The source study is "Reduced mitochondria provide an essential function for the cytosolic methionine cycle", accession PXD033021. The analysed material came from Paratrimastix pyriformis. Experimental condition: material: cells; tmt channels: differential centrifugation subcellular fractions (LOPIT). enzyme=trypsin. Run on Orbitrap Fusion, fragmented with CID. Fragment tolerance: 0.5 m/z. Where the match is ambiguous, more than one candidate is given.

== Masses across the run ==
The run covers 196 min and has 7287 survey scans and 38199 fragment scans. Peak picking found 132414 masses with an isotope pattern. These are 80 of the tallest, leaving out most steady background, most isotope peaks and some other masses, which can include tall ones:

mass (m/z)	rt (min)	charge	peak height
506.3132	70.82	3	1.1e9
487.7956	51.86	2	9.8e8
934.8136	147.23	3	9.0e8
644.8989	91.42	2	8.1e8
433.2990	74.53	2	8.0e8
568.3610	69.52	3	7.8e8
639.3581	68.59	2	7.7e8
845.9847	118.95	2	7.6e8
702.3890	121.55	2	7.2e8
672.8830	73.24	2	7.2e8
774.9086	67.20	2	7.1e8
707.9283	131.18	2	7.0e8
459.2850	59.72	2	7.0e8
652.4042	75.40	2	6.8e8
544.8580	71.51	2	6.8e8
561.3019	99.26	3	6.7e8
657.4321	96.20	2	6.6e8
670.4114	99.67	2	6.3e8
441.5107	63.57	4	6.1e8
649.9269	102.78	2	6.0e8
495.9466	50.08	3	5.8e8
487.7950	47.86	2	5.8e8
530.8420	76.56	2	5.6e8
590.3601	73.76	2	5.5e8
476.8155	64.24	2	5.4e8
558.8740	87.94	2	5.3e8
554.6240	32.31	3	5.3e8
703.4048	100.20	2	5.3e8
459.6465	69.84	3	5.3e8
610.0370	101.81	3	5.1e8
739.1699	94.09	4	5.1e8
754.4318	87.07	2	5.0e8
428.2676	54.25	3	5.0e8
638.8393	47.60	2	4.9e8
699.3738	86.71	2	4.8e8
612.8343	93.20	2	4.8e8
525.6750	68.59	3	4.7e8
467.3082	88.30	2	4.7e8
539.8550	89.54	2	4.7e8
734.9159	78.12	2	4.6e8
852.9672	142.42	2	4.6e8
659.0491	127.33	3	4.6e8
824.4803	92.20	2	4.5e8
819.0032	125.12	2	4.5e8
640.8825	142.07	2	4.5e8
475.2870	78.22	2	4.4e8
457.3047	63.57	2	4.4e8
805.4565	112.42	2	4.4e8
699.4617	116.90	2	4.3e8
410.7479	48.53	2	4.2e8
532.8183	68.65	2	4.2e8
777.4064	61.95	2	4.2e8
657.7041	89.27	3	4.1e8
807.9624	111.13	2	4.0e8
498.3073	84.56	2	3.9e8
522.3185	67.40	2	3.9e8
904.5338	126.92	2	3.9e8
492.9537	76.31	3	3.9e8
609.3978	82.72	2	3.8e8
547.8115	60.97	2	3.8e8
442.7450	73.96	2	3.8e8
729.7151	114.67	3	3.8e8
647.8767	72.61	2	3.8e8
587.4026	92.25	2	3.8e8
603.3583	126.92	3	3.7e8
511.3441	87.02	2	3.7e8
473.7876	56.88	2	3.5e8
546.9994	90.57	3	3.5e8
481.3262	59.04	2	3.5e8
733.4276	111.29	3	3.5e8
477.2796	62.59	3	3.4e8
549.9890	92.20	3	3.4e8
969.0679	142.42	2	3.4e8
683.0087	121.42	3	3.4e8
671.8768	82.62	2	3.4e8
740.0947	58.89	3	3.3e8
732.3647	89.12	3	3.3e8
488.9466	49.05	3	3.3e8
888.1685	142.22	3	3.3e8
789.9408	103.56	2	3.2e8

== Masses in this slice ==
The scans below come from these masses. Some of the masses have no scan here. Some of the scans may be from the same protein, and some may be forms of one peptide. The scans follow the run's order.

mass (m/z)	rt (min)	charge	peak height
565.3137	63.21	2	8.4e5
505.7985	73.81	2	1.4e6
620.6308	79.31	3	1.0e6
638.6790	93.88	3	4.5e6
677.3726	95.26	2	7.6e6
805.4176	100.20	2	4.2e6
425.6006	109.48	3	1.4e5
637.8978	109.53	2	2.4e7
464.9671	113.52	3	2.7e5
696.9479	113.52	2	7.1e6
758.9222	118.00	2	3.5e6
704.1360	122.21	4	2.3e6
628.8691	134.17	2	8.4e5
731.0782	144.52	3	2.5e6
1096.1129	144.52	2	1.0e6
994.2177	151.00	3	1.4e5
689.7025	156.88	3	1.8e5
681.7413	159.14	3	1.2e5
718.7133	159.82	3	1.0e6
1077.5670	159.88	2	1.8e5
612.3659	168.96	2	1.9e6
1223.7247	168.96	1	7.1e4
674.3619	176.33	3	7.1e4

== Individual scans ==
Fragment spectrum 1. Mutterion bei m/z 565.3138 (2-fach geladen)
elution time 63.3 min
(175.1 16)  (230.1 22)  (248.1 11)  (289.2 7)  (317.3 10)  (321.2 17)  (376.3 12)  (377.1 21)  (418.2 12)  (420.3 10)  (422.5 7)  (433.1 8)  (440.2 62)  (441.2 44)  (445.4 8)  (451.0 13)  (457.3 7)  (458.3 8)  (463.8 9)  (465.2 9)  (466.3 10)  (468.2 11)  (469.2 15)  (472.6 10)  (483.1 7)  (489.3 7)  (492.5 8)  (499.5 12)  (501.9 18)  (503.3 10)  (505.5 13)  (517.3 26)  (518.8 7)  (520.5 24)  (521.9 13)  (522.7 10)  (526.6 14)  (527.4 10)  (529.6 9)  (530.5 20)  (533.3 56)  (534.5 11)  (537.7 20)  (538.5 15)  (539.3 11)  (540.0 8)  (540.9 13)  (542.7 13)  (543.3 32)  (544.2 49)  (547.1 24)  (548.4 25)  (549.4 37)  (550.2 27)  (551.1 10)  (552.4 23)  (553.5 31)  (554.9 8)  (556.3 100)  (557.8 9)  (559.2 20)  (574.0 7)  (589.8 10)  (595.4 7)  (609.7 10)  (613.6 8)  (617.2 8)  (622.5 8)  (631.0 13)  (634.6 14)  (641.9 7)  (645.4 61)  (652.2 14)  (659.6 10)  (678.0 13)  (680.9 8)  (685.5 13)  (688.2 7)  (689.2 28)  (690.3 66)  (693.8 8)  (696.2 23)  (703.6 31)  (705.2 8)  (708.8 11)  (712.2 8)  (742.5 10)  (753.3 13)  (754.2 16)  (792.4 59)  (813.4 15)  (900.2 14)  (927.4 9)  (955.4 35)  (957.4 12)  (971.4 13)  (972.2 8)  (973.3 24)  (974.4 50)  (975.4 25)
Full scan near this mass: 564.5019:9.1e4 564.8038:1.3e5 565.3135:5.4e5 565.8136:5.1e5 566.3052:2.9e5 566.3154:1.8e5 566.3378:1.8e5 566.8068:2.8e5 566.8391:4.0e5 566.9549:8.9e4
Peak labels:
175.1 y1
289.2 a1
317.3 b1
418.2 b2
489.3 a3
517.3 b3
556.3 precursor-H2O²⁺
645.4 b4
712.2 y5
792.4 b5
813.4 y6
955.4 b6
Interpretation: (+229.16)-STVQFYR
How sure: highly likely

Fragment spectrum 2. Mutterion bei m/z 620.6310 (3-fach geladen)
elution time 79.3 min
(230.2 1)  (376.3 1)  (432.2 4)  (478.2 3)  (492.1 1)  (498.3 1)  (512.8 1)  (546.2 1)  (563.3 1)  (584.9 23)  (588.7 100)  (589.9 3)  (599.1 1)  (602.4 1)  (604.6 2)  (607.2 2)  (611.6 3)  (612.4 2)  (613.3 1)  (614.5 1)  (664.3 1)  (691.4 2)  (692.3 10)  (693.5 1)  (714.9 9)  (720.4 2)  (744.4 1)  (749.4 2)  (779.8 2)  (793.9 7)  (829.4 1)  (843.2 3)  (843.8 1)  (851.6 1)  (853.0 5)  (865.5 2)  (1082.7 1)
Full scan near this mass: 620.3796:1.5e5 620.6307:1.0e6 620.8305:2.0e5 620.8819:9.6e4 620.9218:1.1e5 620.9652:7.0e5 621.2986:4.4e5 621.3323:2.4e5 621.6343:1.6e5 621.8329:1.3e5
Peak labels:
432.2 b2
478.2 y4
584.9 y9²⁺
692.3 b4
714.9 y11²⁺
793.9 b11²⁺
843.2 b12²⁺
Interpretation: (+229.16)-SDMEFREEEGFVR
How sure: almost certain

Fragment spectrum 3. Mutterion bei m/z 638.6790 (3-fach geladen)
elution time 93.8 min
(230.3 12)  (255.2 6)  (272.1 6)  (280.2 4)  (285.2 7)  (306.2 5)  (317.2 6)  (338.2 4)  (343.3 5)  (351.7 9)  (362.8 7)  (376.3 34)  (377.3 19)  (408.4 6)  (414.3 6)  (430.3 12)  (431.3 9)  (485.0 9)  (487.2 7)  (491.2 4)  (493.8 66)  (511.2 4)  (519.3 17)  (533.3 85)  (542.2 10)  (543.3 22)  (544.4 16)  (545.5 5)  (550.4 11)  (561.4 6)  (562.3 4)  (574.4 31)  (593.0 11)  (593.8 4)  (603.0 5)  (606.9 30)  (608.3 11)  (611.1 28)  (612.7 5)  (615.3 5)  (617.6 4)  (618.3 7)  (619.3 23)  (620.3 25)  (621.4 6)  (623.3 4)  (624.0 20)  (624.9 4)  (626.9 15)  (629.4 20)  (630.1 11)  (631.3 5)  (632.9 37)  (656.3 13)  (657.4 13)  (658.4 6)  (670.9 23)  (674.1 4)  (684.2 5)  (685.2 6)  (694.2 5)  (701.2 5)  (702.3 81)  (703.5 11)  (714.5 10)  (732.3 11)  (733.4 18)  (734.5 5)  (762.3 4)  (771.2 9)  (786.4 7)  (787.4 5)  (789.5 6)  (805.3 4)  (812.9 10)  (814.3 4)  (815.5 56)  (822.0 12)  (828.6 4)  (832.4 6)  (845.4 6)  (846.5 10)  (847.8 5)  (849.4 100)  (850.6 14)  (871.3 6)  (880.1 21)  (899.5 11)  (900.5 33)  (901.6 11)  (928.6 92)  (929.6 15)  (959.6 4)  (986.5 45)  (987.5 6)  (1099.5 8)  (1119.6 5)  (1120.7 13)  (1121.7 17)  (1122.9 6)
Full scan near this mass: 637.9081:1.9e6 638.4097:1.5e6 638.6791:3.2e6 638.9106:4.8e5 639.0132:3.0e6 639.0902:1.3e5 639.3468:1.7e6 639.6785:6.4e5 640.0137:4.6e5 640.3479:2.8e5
Peak labels:
255.2 y2-NH3
272.1 y2
343.3 b1
351.7 y6²⁺ or b4²⁺
414.3 b2
487.2 y4
493.8 y8²⁺
533.3 b7²⁺
550.4 y9²⁺
574.4 y5
606.9 y10²⁺ or b8²⁺
632.9 precursor-H2O³⁺
670.9 b9²⁺
702.3 y6 or b4
714.5 b10²⁺
786.4 y13²⁺
812.9 b12-H2O²⁺
815.5 b5
822.0 b12²⁺
849.4 y7
850.6 y7 isotope
900.5 a6
928.6 b6
929.6 b6 isotope
986.5 y8
987.5 y8 isotope
1099.5 y9
Interpretation: (+229.16)-LAQC(+57.02)LLHFQSNTPR
How sure: almost certain

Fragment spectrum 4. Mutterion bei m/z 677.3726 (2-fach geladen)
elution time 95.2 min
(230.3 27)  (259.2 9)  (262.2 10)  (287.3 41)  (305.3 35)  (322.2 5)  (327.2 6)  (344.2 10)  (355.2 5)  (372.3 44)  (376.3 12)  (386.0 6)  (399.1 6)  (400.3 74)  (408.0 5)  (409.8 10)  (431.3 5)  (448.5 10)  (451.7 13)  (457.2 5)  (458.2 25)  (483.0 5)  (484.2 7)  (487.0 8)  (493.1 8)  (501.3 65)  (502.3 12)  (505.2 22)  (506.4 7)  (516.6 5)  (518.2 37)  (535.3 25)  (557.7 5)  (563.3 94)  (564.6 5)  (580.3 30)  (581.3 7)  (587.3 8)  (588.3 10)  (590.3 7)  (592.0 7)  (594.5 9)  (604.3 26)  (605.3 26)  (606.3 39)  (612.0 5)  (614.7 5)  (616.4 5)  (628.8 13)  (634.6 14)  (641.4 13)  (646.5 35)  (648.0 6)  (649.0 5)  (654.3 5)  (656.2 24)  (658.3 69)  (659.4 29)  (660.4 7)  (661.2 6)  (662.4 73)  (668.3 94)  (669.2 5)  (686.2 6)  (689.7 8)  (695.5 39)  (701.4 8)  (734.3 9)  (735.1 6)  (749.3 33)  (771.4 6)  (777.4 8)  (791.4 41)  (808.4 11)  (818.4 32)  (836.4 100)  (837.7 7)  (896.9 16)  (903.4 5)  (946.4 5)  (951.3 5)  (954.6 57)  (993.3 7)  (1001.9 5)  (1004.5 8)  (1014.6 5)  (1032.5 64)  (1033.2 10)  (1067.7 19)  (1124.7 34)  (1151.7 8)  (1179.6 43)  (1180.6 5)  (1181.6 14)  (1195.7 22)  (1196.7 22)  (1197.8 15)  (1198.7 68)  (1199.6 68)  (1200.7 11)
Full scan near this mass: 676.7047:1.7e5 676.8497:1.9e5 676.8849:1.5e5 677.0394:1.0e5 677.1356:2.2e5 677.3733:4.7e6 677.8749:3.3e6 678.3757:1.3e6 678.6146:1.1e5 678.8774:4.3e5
Peak labels:
259.2 a1
287.3 b1
322.2 y2
372.3 a2
400.3 b2
518.2 y4
535.3 a3
563.3 b3
587.3 y5-H2O
588.3 y5-NH3
668.3 precursor-H2O²⁺
749.3 b5
791.4 y7
818.4 b6-H2O
836.4 b6
954.6 y8
1014.6 b8-H2O
1032.5 b8
1067.7 y9
1179.6 b9
1180.6 b9 isotope
Interpretation: (+229.16)-GLYDASPVFR
How sure: almost certain

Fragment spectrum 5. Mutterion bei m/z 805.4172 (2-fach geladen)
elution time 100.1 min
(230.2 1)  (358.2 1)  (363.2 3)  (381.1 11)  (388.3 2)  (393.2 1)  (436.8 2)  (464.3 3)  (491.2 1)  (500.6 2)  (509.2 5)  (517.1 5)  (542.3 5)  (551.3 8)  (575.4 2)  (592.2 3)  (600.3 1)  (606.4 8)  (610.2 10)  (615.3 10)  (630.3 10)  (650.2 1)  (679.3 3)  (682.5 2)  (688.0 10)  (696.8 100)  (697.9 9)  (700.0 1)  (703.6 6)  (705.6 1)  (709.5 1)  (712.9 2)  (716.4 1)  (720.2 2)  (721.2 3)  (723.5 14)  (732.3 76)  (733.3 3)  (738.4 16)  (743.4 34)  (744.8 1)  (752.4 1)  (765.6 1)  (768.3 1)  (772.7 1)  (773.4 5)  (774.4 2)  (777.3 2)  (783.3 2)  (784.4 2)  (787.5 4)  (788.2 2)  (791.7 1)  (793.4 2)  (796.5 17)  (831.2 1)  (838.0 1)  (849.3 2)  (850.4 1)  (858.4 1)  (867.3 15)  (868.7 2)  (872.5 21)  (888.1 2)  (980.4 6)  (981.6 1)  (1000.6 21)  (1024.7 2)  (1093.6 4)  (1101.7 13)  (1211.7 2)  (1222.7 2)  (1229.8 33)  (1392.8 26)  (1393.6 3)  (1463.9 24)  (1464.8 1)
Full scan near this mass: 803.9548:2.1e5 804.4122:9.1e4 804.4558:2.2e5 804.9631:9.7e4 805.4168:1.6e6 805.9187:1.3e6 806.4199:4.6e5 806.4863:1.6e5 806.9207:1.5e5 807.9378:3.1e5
Peak labels:
363.2 y3-H2O
381.1 y3
509.2 y4
517.1 b3
592.2 y5-H2O
610.2 y5
630.3 b4
721.2 y6-NH3
738.4 y6
743.4 b5
796.5 precursor-H2O²⁺
849.3 y7-H2O
867.3 y7
872.5 b6
980.4 y8
981.6 y8 isotope
1000.6 b7
1093.6 y9
1101.7 b8
1229.8 b9
1392.8 b10
1393.6 b10 isotope
1463.9 b11
1464.8 b11 isotope
Interpretation: (+229.16)-SAELLEQTQYAQ
How sure: almost certain

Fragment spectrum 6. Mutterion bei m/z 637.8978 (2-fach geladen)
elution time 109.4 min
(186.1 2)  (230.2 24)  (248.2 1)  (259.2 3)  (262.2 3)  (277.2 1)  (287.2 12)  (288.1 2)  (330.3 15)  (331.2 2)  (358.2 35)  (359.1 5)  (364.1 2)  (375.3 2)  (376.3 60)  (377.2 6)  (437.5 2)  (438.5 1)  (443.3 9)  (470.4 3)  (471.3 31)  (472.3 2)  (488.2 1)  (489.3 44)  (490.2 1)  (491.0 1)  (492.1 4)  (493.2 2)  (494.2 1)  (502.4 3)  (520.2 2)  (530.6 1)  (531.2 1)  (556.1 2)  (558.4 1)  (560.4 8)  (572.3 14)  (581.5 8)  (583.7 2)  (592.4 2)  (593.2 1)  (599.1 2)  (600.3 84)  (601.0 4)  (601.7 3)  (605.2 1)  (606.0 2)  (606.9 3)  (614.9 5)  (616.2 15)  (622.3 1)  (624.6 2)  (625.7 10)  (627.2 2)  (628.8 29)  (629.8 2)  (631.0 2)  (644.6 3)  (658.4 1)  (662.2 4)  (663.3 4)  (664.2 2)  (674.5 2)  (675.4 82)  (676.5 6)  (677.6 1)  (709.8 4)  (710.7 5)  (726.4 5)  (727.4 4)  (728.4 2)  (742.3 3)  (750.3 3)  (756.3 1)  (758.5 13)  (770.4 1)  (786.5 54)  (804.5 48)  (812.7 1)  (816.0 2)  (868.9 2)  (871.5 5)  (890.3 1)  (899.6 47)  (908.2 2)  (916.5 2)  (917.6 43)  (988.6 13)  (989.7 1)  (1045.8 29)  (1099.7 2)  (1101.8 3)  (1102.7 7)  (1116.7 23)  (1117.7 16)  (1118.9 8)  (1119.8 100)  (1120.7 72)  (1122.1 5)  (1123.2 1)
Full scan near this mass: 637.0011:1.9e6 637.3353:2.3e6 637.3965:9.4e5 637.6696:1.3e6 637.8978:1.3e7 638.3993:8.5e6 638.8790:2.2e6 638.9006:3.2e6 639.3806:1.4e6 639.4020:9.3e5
Peak labels:
259.2 a1
287.2 b1
330.3 a2
358.2 b2
376.3 y1
377.2 y1 isotope
443.3 a3
471.3 b3
472.3 b3 isotope
489.3 y2
490.2 y2 isotope
572.3 a4
600.3 b4
628.8 precursor-H2O²⁺
675.4 y3
676.5 y3 isotope
758.5 a5
786.5 b5
804.5 y4
871.5 a6
899.6 b6
917.6 y5
988.6 y6
989.7 y6 isotope
Interpretation: (+229.16)-GALEWLK(+229.16)
How sure: almost certain

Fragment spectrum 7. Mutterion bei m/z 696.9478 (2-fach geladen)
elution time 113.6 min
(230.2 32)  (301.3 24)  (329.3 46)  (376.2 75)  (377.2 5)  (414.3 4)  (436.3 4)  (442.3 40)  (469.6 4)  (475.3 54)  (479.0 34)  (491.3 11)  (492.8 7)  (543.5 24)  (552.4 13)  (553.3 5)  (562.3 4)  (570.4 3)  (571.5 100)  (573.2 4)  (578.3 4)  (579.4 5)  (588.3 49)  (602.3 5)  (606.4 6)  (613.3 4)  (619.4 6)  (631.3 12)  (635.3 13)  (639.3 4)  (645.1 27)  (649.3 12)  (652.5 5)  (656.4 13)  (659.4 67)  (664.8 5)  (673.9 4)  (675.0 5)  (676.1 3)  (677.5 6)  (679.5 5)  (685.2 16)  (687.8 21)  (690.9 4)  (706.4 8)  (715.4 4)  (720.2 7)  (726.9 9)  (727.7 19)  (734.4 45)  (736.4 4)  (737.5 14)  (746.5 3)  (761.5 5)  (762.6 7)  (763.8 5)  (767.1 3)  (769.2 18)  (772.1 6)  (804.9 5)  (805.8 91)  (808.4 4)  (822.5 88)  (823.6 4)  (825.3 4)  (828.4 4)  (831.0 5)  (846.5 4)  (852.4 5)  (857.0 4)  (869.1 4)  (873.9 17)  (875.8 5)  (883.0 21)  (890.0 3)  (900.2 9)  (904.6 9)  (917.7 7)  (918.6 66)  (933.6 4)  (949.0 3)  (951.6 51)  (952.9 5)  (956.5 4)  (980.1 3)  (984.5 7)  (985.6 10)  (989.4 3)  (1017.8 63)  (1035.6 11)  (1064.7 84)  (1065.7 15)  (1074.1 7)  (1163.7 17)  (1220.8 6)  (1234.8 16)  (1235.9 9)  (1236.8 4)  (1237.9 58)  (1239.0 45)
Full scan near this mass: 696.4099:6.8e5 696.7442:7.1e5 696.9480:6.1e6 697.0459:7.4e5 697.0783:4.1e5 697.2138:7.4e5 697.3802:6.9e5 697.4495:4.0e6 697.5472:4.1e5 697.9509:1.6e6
Peak labels:
301.3 a1
329.3 b1
376.2 y1
377.2 y1 isotope
414.3 a2
442.3 b2
475.3 y2
543.5 a3
570.4 y3-H2O
571.5 b3
588.3 y3
659.4 y4
687.8 precursor-H2O²⁺
734.4 b4
822.5 y5
823.6 y5 isotope
918.6 b6
933.6 y6-H2O
951.6 y6
1017.8 b7
1064.7 y7
1065.7 y7 isotope
Interpretation: (+229.16)-VLEYALVK(+229.16)
How sure: almost certain

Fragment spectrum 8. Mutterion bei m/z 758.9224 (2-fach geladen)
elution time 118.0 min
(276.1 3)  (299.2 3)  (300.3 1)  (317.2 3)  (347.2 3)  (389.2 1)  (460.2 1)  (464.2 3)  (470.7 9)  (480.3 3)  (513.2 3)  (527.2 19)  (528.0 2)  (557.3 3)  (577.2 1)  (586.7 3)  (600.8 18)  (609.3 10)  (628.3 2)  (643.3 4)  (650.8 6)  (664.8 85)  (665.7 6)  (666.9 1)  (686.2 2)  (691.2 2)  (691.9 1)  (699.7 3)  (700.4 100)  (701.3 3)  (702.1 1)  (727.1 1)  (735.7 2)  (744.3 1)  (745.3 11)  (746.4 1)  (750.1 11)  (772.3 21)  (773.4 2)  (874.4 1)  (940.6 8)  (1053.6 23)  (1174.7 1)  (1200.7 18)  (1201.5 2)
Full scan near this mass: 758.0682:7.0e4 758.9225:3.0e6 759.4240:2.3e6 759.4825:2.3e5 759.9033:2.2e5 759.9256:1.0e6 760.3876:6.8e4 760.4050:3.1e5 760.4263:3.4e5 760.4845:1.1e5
Peak labels:
299.2 y3-H2O
317.2 y3
464.2 y4
470.7 b6²⁺
480.3 b2
527.2 b7²⁺
600.8 b8²⁺
643.3 b3
664.8 b9²⁺
700.4 b10²⁺
745.3 y7
746.4 y7 isotope
750.1 precursor-H2O²⁺
772.3 b4
773.4 b4 isotope
940.6 b6
1053.6 b7
1200.7 b8
1201.5 b8 isotope
Interpretation: (+229.16)-LHYEPALFQAV
How sure: almost certain

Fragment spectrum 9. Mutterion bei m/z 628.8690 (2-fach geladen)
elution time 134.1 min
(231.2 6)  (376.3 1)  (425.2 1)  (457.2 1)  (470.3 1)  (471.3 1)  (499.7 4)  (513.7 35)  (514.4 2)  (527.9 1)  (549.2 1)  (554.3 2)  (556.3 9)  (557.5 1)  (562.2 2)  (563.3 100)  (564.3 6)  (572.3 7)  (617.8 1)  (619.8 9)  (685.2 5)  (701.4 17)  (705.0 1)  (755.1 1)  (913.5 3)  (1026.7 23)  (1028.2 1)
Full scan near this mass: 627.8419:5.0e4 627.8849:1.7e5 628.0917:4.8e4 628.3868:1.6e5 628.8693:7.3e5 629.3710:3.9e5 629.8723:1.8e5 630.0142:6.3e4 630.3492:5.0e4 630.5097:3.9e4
Peak labels:
231.2 y2
554.3 b4-H2O
556.3 y5
572.3 b4
619.8 precursor-H2O²⁺
685.2 y6
701.4 b5
913.5 b7
1026.7 b8
Interpretation: (+229.16)-SVGVEPDIVL
How sure: highly likely

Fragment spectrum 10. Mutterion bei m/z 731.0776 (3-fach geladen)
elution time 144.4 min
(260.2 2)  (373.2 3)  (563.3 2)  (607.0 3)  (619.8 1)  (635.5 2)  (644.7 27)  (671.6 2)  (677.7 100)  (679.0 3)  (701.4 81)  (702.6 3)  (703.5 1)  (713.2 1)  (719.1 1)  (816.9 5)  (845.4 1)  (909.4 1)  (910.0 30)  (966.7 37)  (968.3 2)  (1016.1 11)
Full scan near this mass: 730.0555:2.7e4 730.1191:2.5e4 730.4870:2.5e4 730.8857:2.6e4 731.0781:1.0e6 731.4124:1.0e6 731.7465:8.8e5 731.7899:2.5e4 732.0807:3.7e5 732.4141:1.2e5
Peak labels:
260.2 y3
373.2 y4
701.4 b5
702.6 b5 isotope
816.9 b14²⁺
910.0 b16²⁺
966.7 b17²⁺
1016.1 b18²⁺
Interpretation: (+229.16)-SVGVEPDIVLGHSLGEIVAA
How sure: highly likely

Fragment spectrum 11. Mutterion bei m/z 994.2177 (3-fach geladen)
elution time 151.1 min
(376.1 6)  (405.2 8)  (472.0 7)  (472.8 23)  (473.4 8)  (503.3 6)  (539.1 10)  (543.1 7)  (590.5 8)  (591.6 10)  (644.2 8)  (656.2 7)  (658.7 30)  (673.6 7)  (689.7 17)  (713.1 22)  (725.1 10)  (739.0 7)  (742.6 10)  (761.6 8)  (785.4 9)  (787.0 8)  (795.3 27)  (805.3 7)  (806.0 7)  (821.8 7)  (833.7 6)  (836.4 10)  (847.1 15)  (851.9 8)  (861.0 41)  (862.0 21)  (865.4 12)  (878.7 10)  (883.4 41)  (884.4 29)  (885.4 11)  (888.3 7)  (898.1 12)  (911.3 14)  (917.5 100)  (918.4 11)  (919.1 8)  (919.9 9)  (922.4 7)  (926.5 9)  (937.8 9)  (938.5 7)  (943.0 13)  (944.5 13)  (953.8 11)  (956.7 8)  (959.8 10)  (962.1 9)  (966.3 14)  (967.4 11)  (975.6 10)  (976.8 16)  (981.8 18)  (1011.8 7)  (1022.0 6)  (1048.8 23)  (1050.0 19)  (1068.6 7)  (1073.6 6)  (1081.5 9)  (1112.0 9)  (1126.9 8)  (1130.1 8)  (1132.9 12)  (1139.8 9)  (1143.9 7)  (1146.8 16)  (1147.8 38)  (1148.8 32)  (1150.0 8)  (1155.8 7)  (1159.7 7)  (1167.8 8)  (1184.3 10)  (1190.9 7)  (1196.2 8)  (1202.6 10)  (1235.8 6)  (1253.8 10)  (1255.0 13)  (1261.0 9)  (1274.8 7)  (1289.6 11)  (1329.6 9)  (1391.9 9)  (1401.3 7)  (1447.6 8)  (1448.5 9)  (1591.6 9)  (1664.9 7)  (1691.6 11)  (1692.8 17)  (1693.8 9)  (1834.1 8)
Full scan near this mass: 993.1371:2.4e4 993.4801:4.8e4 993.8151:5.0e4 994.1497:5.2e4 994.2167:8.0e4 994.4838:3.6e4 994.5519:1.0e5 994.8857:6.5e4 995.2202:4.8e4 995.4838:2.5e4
Peak labels:
472.8 b4²⁺
590.5 y3
658.7 b8²⁺
689.7 y4
739.0 b9²⁺
836.4 y5
861.0 b11²⁺
917.5 b12²⁺
937.8 y6
944.5 b4
966.3 b13²⁺
1146.8 b16²⁺
1147.8 y8
1148.8 y8 isotope
1196.2 b17²⁺
1253.8 b18²⁺
1261.0 y9
1391.9 y10
1664.9 y12
1834.1 b12
Interpretation: (+229.16)-IK(+229.16)EN(+0.98)AGEDC(+57.02)LMLPLTFVDVK(+229.16)
How sure: highly likely

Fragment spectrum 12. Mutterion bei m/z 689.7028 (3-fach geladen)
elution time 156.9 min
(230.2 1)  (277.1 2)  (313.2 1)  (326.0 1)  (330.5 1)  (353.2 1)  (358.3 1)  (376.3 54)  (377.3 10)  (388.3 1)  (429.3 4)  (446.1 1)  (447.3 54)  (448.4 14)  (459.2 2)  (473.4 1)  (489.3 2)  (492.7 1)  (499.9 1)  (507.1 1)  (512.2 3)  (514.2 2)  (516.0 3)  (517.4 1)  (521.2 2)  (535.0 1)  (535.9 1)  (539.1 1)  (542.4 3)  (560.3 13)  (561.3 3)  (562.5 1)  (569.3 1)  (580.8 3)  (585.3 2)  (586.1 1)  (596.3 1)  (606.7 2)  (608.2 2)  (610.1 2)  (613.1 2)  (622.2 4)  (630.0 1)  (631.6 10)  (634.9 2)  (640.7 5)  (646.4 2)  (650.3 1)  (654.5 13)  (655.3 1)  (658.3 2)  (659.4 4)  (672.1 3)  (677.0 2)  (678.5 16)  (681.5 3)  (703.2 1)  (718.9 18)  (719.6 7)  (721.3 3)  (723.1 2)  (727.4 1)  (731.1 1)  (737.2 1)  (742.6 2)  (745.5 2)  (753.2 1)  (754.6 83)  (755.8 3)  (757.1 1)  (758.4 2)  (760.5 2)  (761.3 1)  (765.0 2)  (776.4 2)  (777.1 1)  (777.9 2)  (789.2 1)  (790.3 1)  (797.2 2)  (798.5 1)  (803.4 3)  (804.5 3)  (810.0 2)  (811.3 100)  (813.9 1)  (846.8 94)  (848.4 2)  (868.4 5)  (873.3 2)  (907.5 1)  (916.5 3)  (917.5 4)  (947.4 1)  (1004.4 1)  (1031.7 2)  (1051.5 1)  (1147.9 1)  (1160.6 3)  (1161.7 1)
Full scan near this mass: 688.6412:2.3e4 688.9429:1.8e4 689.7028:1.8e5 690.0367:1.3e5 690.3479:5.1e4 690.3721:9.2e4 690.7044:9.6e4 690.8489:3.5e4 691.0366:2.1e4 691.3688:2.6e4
Peak labels:
376.3 y1
377.3 y1 isotope
429.3 y2-H2O
447.3 y2
448.4 y2 isotope
542.4 y3-H2O
560.3 y3
561.3 y3 isotope
580.8 b8²⁺
631.6 y4
654.5 b9²⁺
718.9 b10²⁺
754.6 b11²⁺
760.5 y5
761.3 y5 isotope
803.4 b5
811.3 b12²⁺
846.8 b13²⁺
916.5 b6
1160.6 b8
1161.7 b8 isotope
Interpretation: (+229.16)-MMDPVLDEFEAIAK(+229.16)
How sure: almost certain

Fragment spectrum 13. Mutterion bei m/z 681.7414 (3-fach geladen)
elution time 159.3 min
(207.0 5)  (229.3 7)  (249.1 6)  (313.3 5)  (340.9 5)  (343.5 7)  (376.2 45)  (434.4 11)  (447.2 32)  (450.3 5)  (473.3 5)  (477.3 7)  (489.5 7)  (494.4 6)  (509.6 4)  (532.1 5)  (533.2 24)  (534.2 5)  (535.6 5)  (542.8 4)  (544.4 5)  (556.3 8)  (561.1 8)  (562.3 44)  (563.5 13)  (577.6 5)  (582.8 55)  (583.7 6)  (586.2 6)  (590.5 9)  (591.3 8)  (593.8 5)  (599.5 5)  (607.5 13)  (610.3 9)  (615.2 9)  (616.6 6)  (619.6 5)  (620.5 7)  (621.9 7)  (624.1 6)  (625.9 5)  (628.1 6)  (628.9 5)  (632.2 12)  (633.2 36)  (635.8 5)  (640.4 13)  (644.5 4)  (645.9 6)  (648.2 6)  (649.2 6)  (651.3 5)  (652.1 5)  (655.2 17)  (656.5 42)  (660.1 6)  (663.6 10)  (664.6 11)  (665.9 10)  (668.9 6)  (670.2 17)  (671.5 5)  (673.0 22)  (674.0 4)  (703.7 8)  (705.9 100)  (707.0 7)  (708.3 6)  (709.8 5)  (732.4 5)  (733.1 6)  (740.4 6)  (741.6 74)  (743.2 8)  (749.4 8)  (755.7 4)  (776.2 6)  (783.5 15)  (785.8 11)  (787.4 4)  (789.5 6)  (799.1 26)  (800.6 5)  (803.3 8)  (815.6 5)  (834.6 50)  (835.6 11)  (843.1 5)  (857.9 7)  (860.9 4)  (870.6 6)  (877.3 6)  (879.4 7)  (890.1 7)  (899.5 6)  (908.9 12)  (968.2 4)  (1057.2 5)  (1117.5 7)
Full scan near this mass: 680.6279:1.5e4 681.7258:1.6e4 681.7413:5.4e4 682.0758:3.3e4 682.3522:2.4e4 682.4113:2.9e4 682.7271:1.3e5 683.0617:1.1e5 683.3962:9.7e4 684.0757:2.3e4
Peak labels:
376.2 y1
434.4 b7²⁺
447.2 y2
533.2 b9²⁺
562.3 y3
563.5 y3 isotope
582.8 b10²⁺
586.2 b4
615.2 y4-H2O or y10-H2O²⁺
633.2 y4
656.5 b11²⁺
673.0 y11²⁺
705.9 b12²⁺
741.6 b13²⁺
799.1 b14²⁺
834.6 b15²⁺
Interpretation: (+229.16)-GMAPLPAVVVFVADAK(+229.16)
How sure: almost certain

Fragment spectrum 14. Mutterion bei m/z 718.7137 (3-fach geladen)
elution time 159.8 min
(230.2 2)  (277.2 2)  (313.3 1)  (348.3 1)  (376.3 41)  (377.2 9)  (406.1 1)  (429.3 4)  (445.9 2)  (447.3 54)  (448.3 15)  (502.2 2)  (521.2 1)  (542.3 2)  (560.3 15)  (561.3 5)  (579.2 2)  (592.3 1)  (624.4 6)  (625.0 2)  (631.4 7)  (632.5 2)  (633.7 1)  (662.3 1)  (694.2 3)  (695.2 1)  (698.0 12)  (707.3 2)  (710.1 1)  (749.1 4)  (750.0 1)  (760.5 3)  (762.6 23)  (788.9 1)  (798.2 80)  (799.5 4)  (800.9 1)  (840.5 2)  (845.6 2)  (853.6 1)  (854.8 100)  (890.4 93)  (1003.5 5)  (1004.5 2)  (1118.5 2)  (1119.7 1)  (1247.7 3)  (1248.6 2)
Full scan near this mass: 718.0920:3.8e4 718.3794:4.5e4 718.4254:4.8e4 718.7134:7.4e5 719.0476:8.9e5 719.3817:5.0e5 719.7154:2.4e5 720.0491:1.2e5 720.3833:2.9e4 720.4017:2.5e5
Against scan 12, this peptide measures about 87.03 Da heavier. Recurring here: that scan's y1, y2, y4 and y5. Moved by the same mass, divided by the ion's charge: scan 12's b5 to 890.4 (b6 here), b6 to 1003.5 (b7 here), b9²⁺ to 698.0 (b10²⁺ here), b10²⁺ to 762.6 (b11²⁺ here), b11²⁺ to 798.2 (b12²⁺ here).
Peak labels:
376.3 y1
377.2 y1 isotope
429.3 y2-H2O
447.3 y2
542.3 y3-H2O
560.3 y3 or b8²⁺
631.4 y4
632.5 y4 isotope
694.2 b4
695.2 b4 isotope
698.0 b10²⁺
760.5 y5
762.6 b11²⁺
798.2 b12²⁺
854.8 b13²⁺
890.4 b6
1003.5 b7
1004.5 b7 isotope
1118.5 b8
1119.7 b8 isotope
Interpretation: (+229.16)-SMMDPVLDEFEAIAK(+229.16)
How sure: almost certain

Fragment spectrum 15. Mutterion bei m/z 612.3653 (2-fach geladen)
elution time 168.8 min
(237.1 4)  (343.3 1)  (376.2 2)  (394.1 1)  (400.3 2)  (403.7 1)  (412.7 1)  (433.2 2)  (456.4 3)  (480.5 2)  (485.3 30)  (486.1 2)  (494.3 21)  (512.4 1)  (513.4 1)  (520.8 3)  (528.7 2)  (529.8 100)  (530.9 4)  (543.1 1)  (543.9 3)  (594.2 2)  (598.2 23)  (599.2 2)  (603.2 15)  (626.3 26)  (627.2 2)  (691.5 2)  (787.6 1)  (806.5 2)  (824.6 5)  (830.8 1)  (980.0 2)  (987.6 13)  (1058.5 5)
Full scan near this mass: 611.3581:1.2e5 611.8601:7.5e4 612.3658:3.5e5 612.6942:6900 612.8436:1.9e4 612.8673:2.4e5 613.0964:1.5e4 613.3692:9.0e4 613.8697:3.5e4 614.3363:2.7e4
Peak labels:
237.1 y2
456.4 b2
485.3 a3
598.2 y5
599.2 y5 isotope
603.2 precursor-H2O²⁺
626.3 b4
627.2 b4 isotope
824.6 b6
987.6 b7
1058.5 b8
Interpretation: (+229.16)-LLGLPTYAF
How sure: almost certain

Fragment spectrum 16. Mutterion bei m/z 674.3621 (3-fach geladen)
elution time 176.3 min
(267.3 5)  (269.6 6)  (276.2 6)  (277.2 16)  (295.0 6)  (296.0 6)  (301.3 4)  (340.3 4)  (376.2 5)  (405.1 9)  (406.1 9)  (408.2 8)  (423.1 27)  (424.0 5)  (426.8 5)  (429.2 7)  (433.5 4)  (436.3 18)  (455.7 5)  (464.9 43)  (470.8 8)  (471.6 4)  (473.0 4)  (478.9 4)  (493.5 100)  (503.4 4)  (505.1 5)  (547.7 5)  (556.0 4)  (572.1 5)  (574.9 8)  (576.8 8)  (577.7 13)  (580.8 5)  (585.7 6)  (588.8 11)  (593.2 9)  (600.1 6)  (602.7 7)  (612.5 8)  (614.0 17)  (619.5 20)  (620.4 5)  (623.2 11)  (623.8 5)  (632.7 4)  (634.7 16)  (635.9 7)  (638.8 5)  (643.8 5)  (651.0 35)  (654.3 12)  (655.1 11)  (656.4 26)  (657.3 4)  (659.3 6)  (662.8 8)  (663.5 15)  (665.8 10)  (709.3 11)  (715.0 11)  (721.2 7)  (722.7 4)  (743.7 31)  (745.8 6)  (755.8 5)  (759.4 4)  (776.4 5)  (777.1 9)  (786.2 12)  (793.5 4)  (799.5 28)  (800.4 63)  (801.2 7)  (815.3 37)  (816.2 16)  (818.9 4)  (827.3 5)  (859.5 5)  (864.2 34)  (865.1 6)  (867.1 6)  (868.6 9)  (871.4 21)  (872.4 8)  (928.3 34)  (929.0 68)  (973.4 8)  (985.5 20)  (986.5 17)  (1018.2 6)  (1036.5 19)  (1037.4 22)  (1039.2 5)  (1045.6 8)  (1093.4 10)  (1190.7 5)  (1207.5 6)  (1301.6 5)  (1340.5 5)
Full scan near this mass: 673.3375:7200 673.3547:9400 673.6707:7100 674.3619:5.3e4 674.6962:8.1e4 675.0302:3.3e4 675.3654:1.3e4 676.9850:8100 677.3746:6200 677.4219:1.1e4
Peak labels:
295.0 y2
405.1 y3-H2O
408.2 b5²⁺
423.1 y3
424.0 y3 isotope
464.9 b6²⁺
577.7 b9²⁺
593.2 y5
651.0 b10²⁺
715.0 b11²⁺
743.7 b12²⁺
800.4 b13²⁺
815.3 b5
816.2 b5 isotope
864.2 b14²⁺
928.3 b15²⁺ or b6
985.5 b7
1036.5 y9
1093.4 y10
Interpretation: (+229.16)-WTGLQLGPAFQGIQEF
How sure: highly likely

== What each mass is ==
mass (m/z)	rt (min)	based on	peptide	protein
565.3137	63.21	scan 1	(+229.16)-STVQFYR	Narbonolide/10-deoxymethynolide synthase PikA1 (A0ABQ8U9J5)
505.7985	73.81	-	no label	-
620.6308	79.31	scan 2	(+229.16)-SDMEFREEEGFVR	Narbonolide/10-deoxymethynolide synthase PikA1 (A0ABQ8U9J5)
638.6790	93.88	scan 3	(+229.16)-LAQC(+57.02)LLHFQSNTPR	Narbonolide/10-deoxymethynolide synthase PikA1 (A0ABQ8U9J5)
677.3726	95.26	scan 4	(+229.16)-GLYDASPVFR	Narbonolide/10-deoxymethynolide synthase PikA1 (A0ABQ8U9J5)
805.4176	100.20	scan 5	(+229.16)-SAELLEQTQYAQ	Narbonolide/10-deoxymethynolide synthase PikA1 (A0ABQ8U9J5)
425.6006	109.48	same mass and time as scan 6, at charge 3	(+229.16)-GALEWLK(+229.16)	Narbonolide/10-deoxymethynolide synthase PikA1 (A0ABQ8U9J5)
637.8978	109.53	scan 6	(+229.16)-GALEWLK(+229.16)	Narbonolide/10-deoxymethynolide synthase PikA1 (A0ABQ8U9J5)
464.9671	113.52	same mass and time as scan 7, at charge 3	(+229.16)-VLEYALVK(+229.16)	Narbonolide/10-deoxymethynolide synthase PikA1 (A0ABQ8U9J5)
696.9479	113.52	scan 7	(+229.16)-VLEYALVK(+229.16)	Narbonolide/10-deoxymethynolide synthase PikA1 (A0ABQ8U9J5)
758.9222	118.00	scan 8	(+229.16)-LHYEPALFQAV	Narbonolide/10-deoxymethynolide synthase PikA1 (A0ABQ8U9J5)
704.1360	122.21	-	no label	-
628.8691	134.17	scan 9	(+229.16)-SVGVEPDIVL	Narbonolide/10-deoxymethynolide synthase PikA1 (A0ABQ8U9J5)
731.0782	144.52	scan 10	(+229.16)-SVGVEPDIVLGHSLGEIVAA	Narbonolide/10-deoxymethynolide synthase PikA1 (A0ABQ8U9J5)
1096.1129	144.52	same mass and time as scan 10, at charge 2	(+229.16)-SVGVEPDIVLGHSLGEIVAA	Narbonolide/10-deoxymethynolide synthase PikA1 (A0ABQ8U9J5)
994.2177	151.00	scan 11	(+229.16)-IK(+229.16)EN(+0.98)AGEDC(+57.02)LMLPLTFVDVK(+229.16)	Narbonolide/10-deoxymethynolide synthase PikA1 (A0ABQ8U9J5)
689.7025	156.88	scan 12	(+229.16)-MMDPVLDEFEAIAK(+229.16)	Narbonolide/10-deoxymethynolide synthase PikA1 (A0ABQ8U9J5)
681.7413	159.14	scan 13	(+229.16)-GMAPLPAVVVFVADAK(+229.16)	Narbonolide/10-deoxymethynolide synthase PikA1 (A0ABQ8U9J5)
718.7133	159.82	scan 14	(+229.16)-SMMDPVLDEFEAIAK(+229.16)	Narbonolide/10-deoxymethynolide synthase PikA1 (A0ABQ8U9J5)
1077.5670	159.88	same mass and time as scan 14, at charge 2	(+229.16)-SMMDPVLDEFEAIAK(+229.16)	Narbonolide/10-deoxymethynolide synthase PikA1 (A0ABQ8U9J5)
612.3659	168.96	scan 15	(+229.16)-LLGLPTYAF	Narbonolide/10-deoxymethynolide synthase PikA1 (A0ABQ8U9J5)
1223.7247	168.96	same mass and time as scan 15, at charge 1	(+229.16)-LLGLPTYAF	Narbonolide/10-deoxymethynolide synthase PikA1 (A0ABQ8U9J5)
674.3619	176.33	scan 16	(+229.16)-WTGLQLGPAFQGIQEF	Narbonolide/10-deoxymethynolide synthase PikA1 (A0ABQ8U9J5)

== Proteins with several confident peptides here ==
- Scans 1, 2, 3, 4, 5, 6, 7, 8, 9, 10, 11, 12, 13, 14, 15 and 16: 16 peptides of Narbonolide/10-deoxymethynolide synthase PikA1 (PAPYR_8948, A0ABQ8U9J5). These scans cover residues 1546-1555, 1584-1595, 1600-1607, 1611-1630, 1738-1752, 1802-1808, 1897-1905, 1958-1964, 2100-2115, 2167-2197, 2204-2216, 2341-2356 and 2370-2383 of its 17079 residues.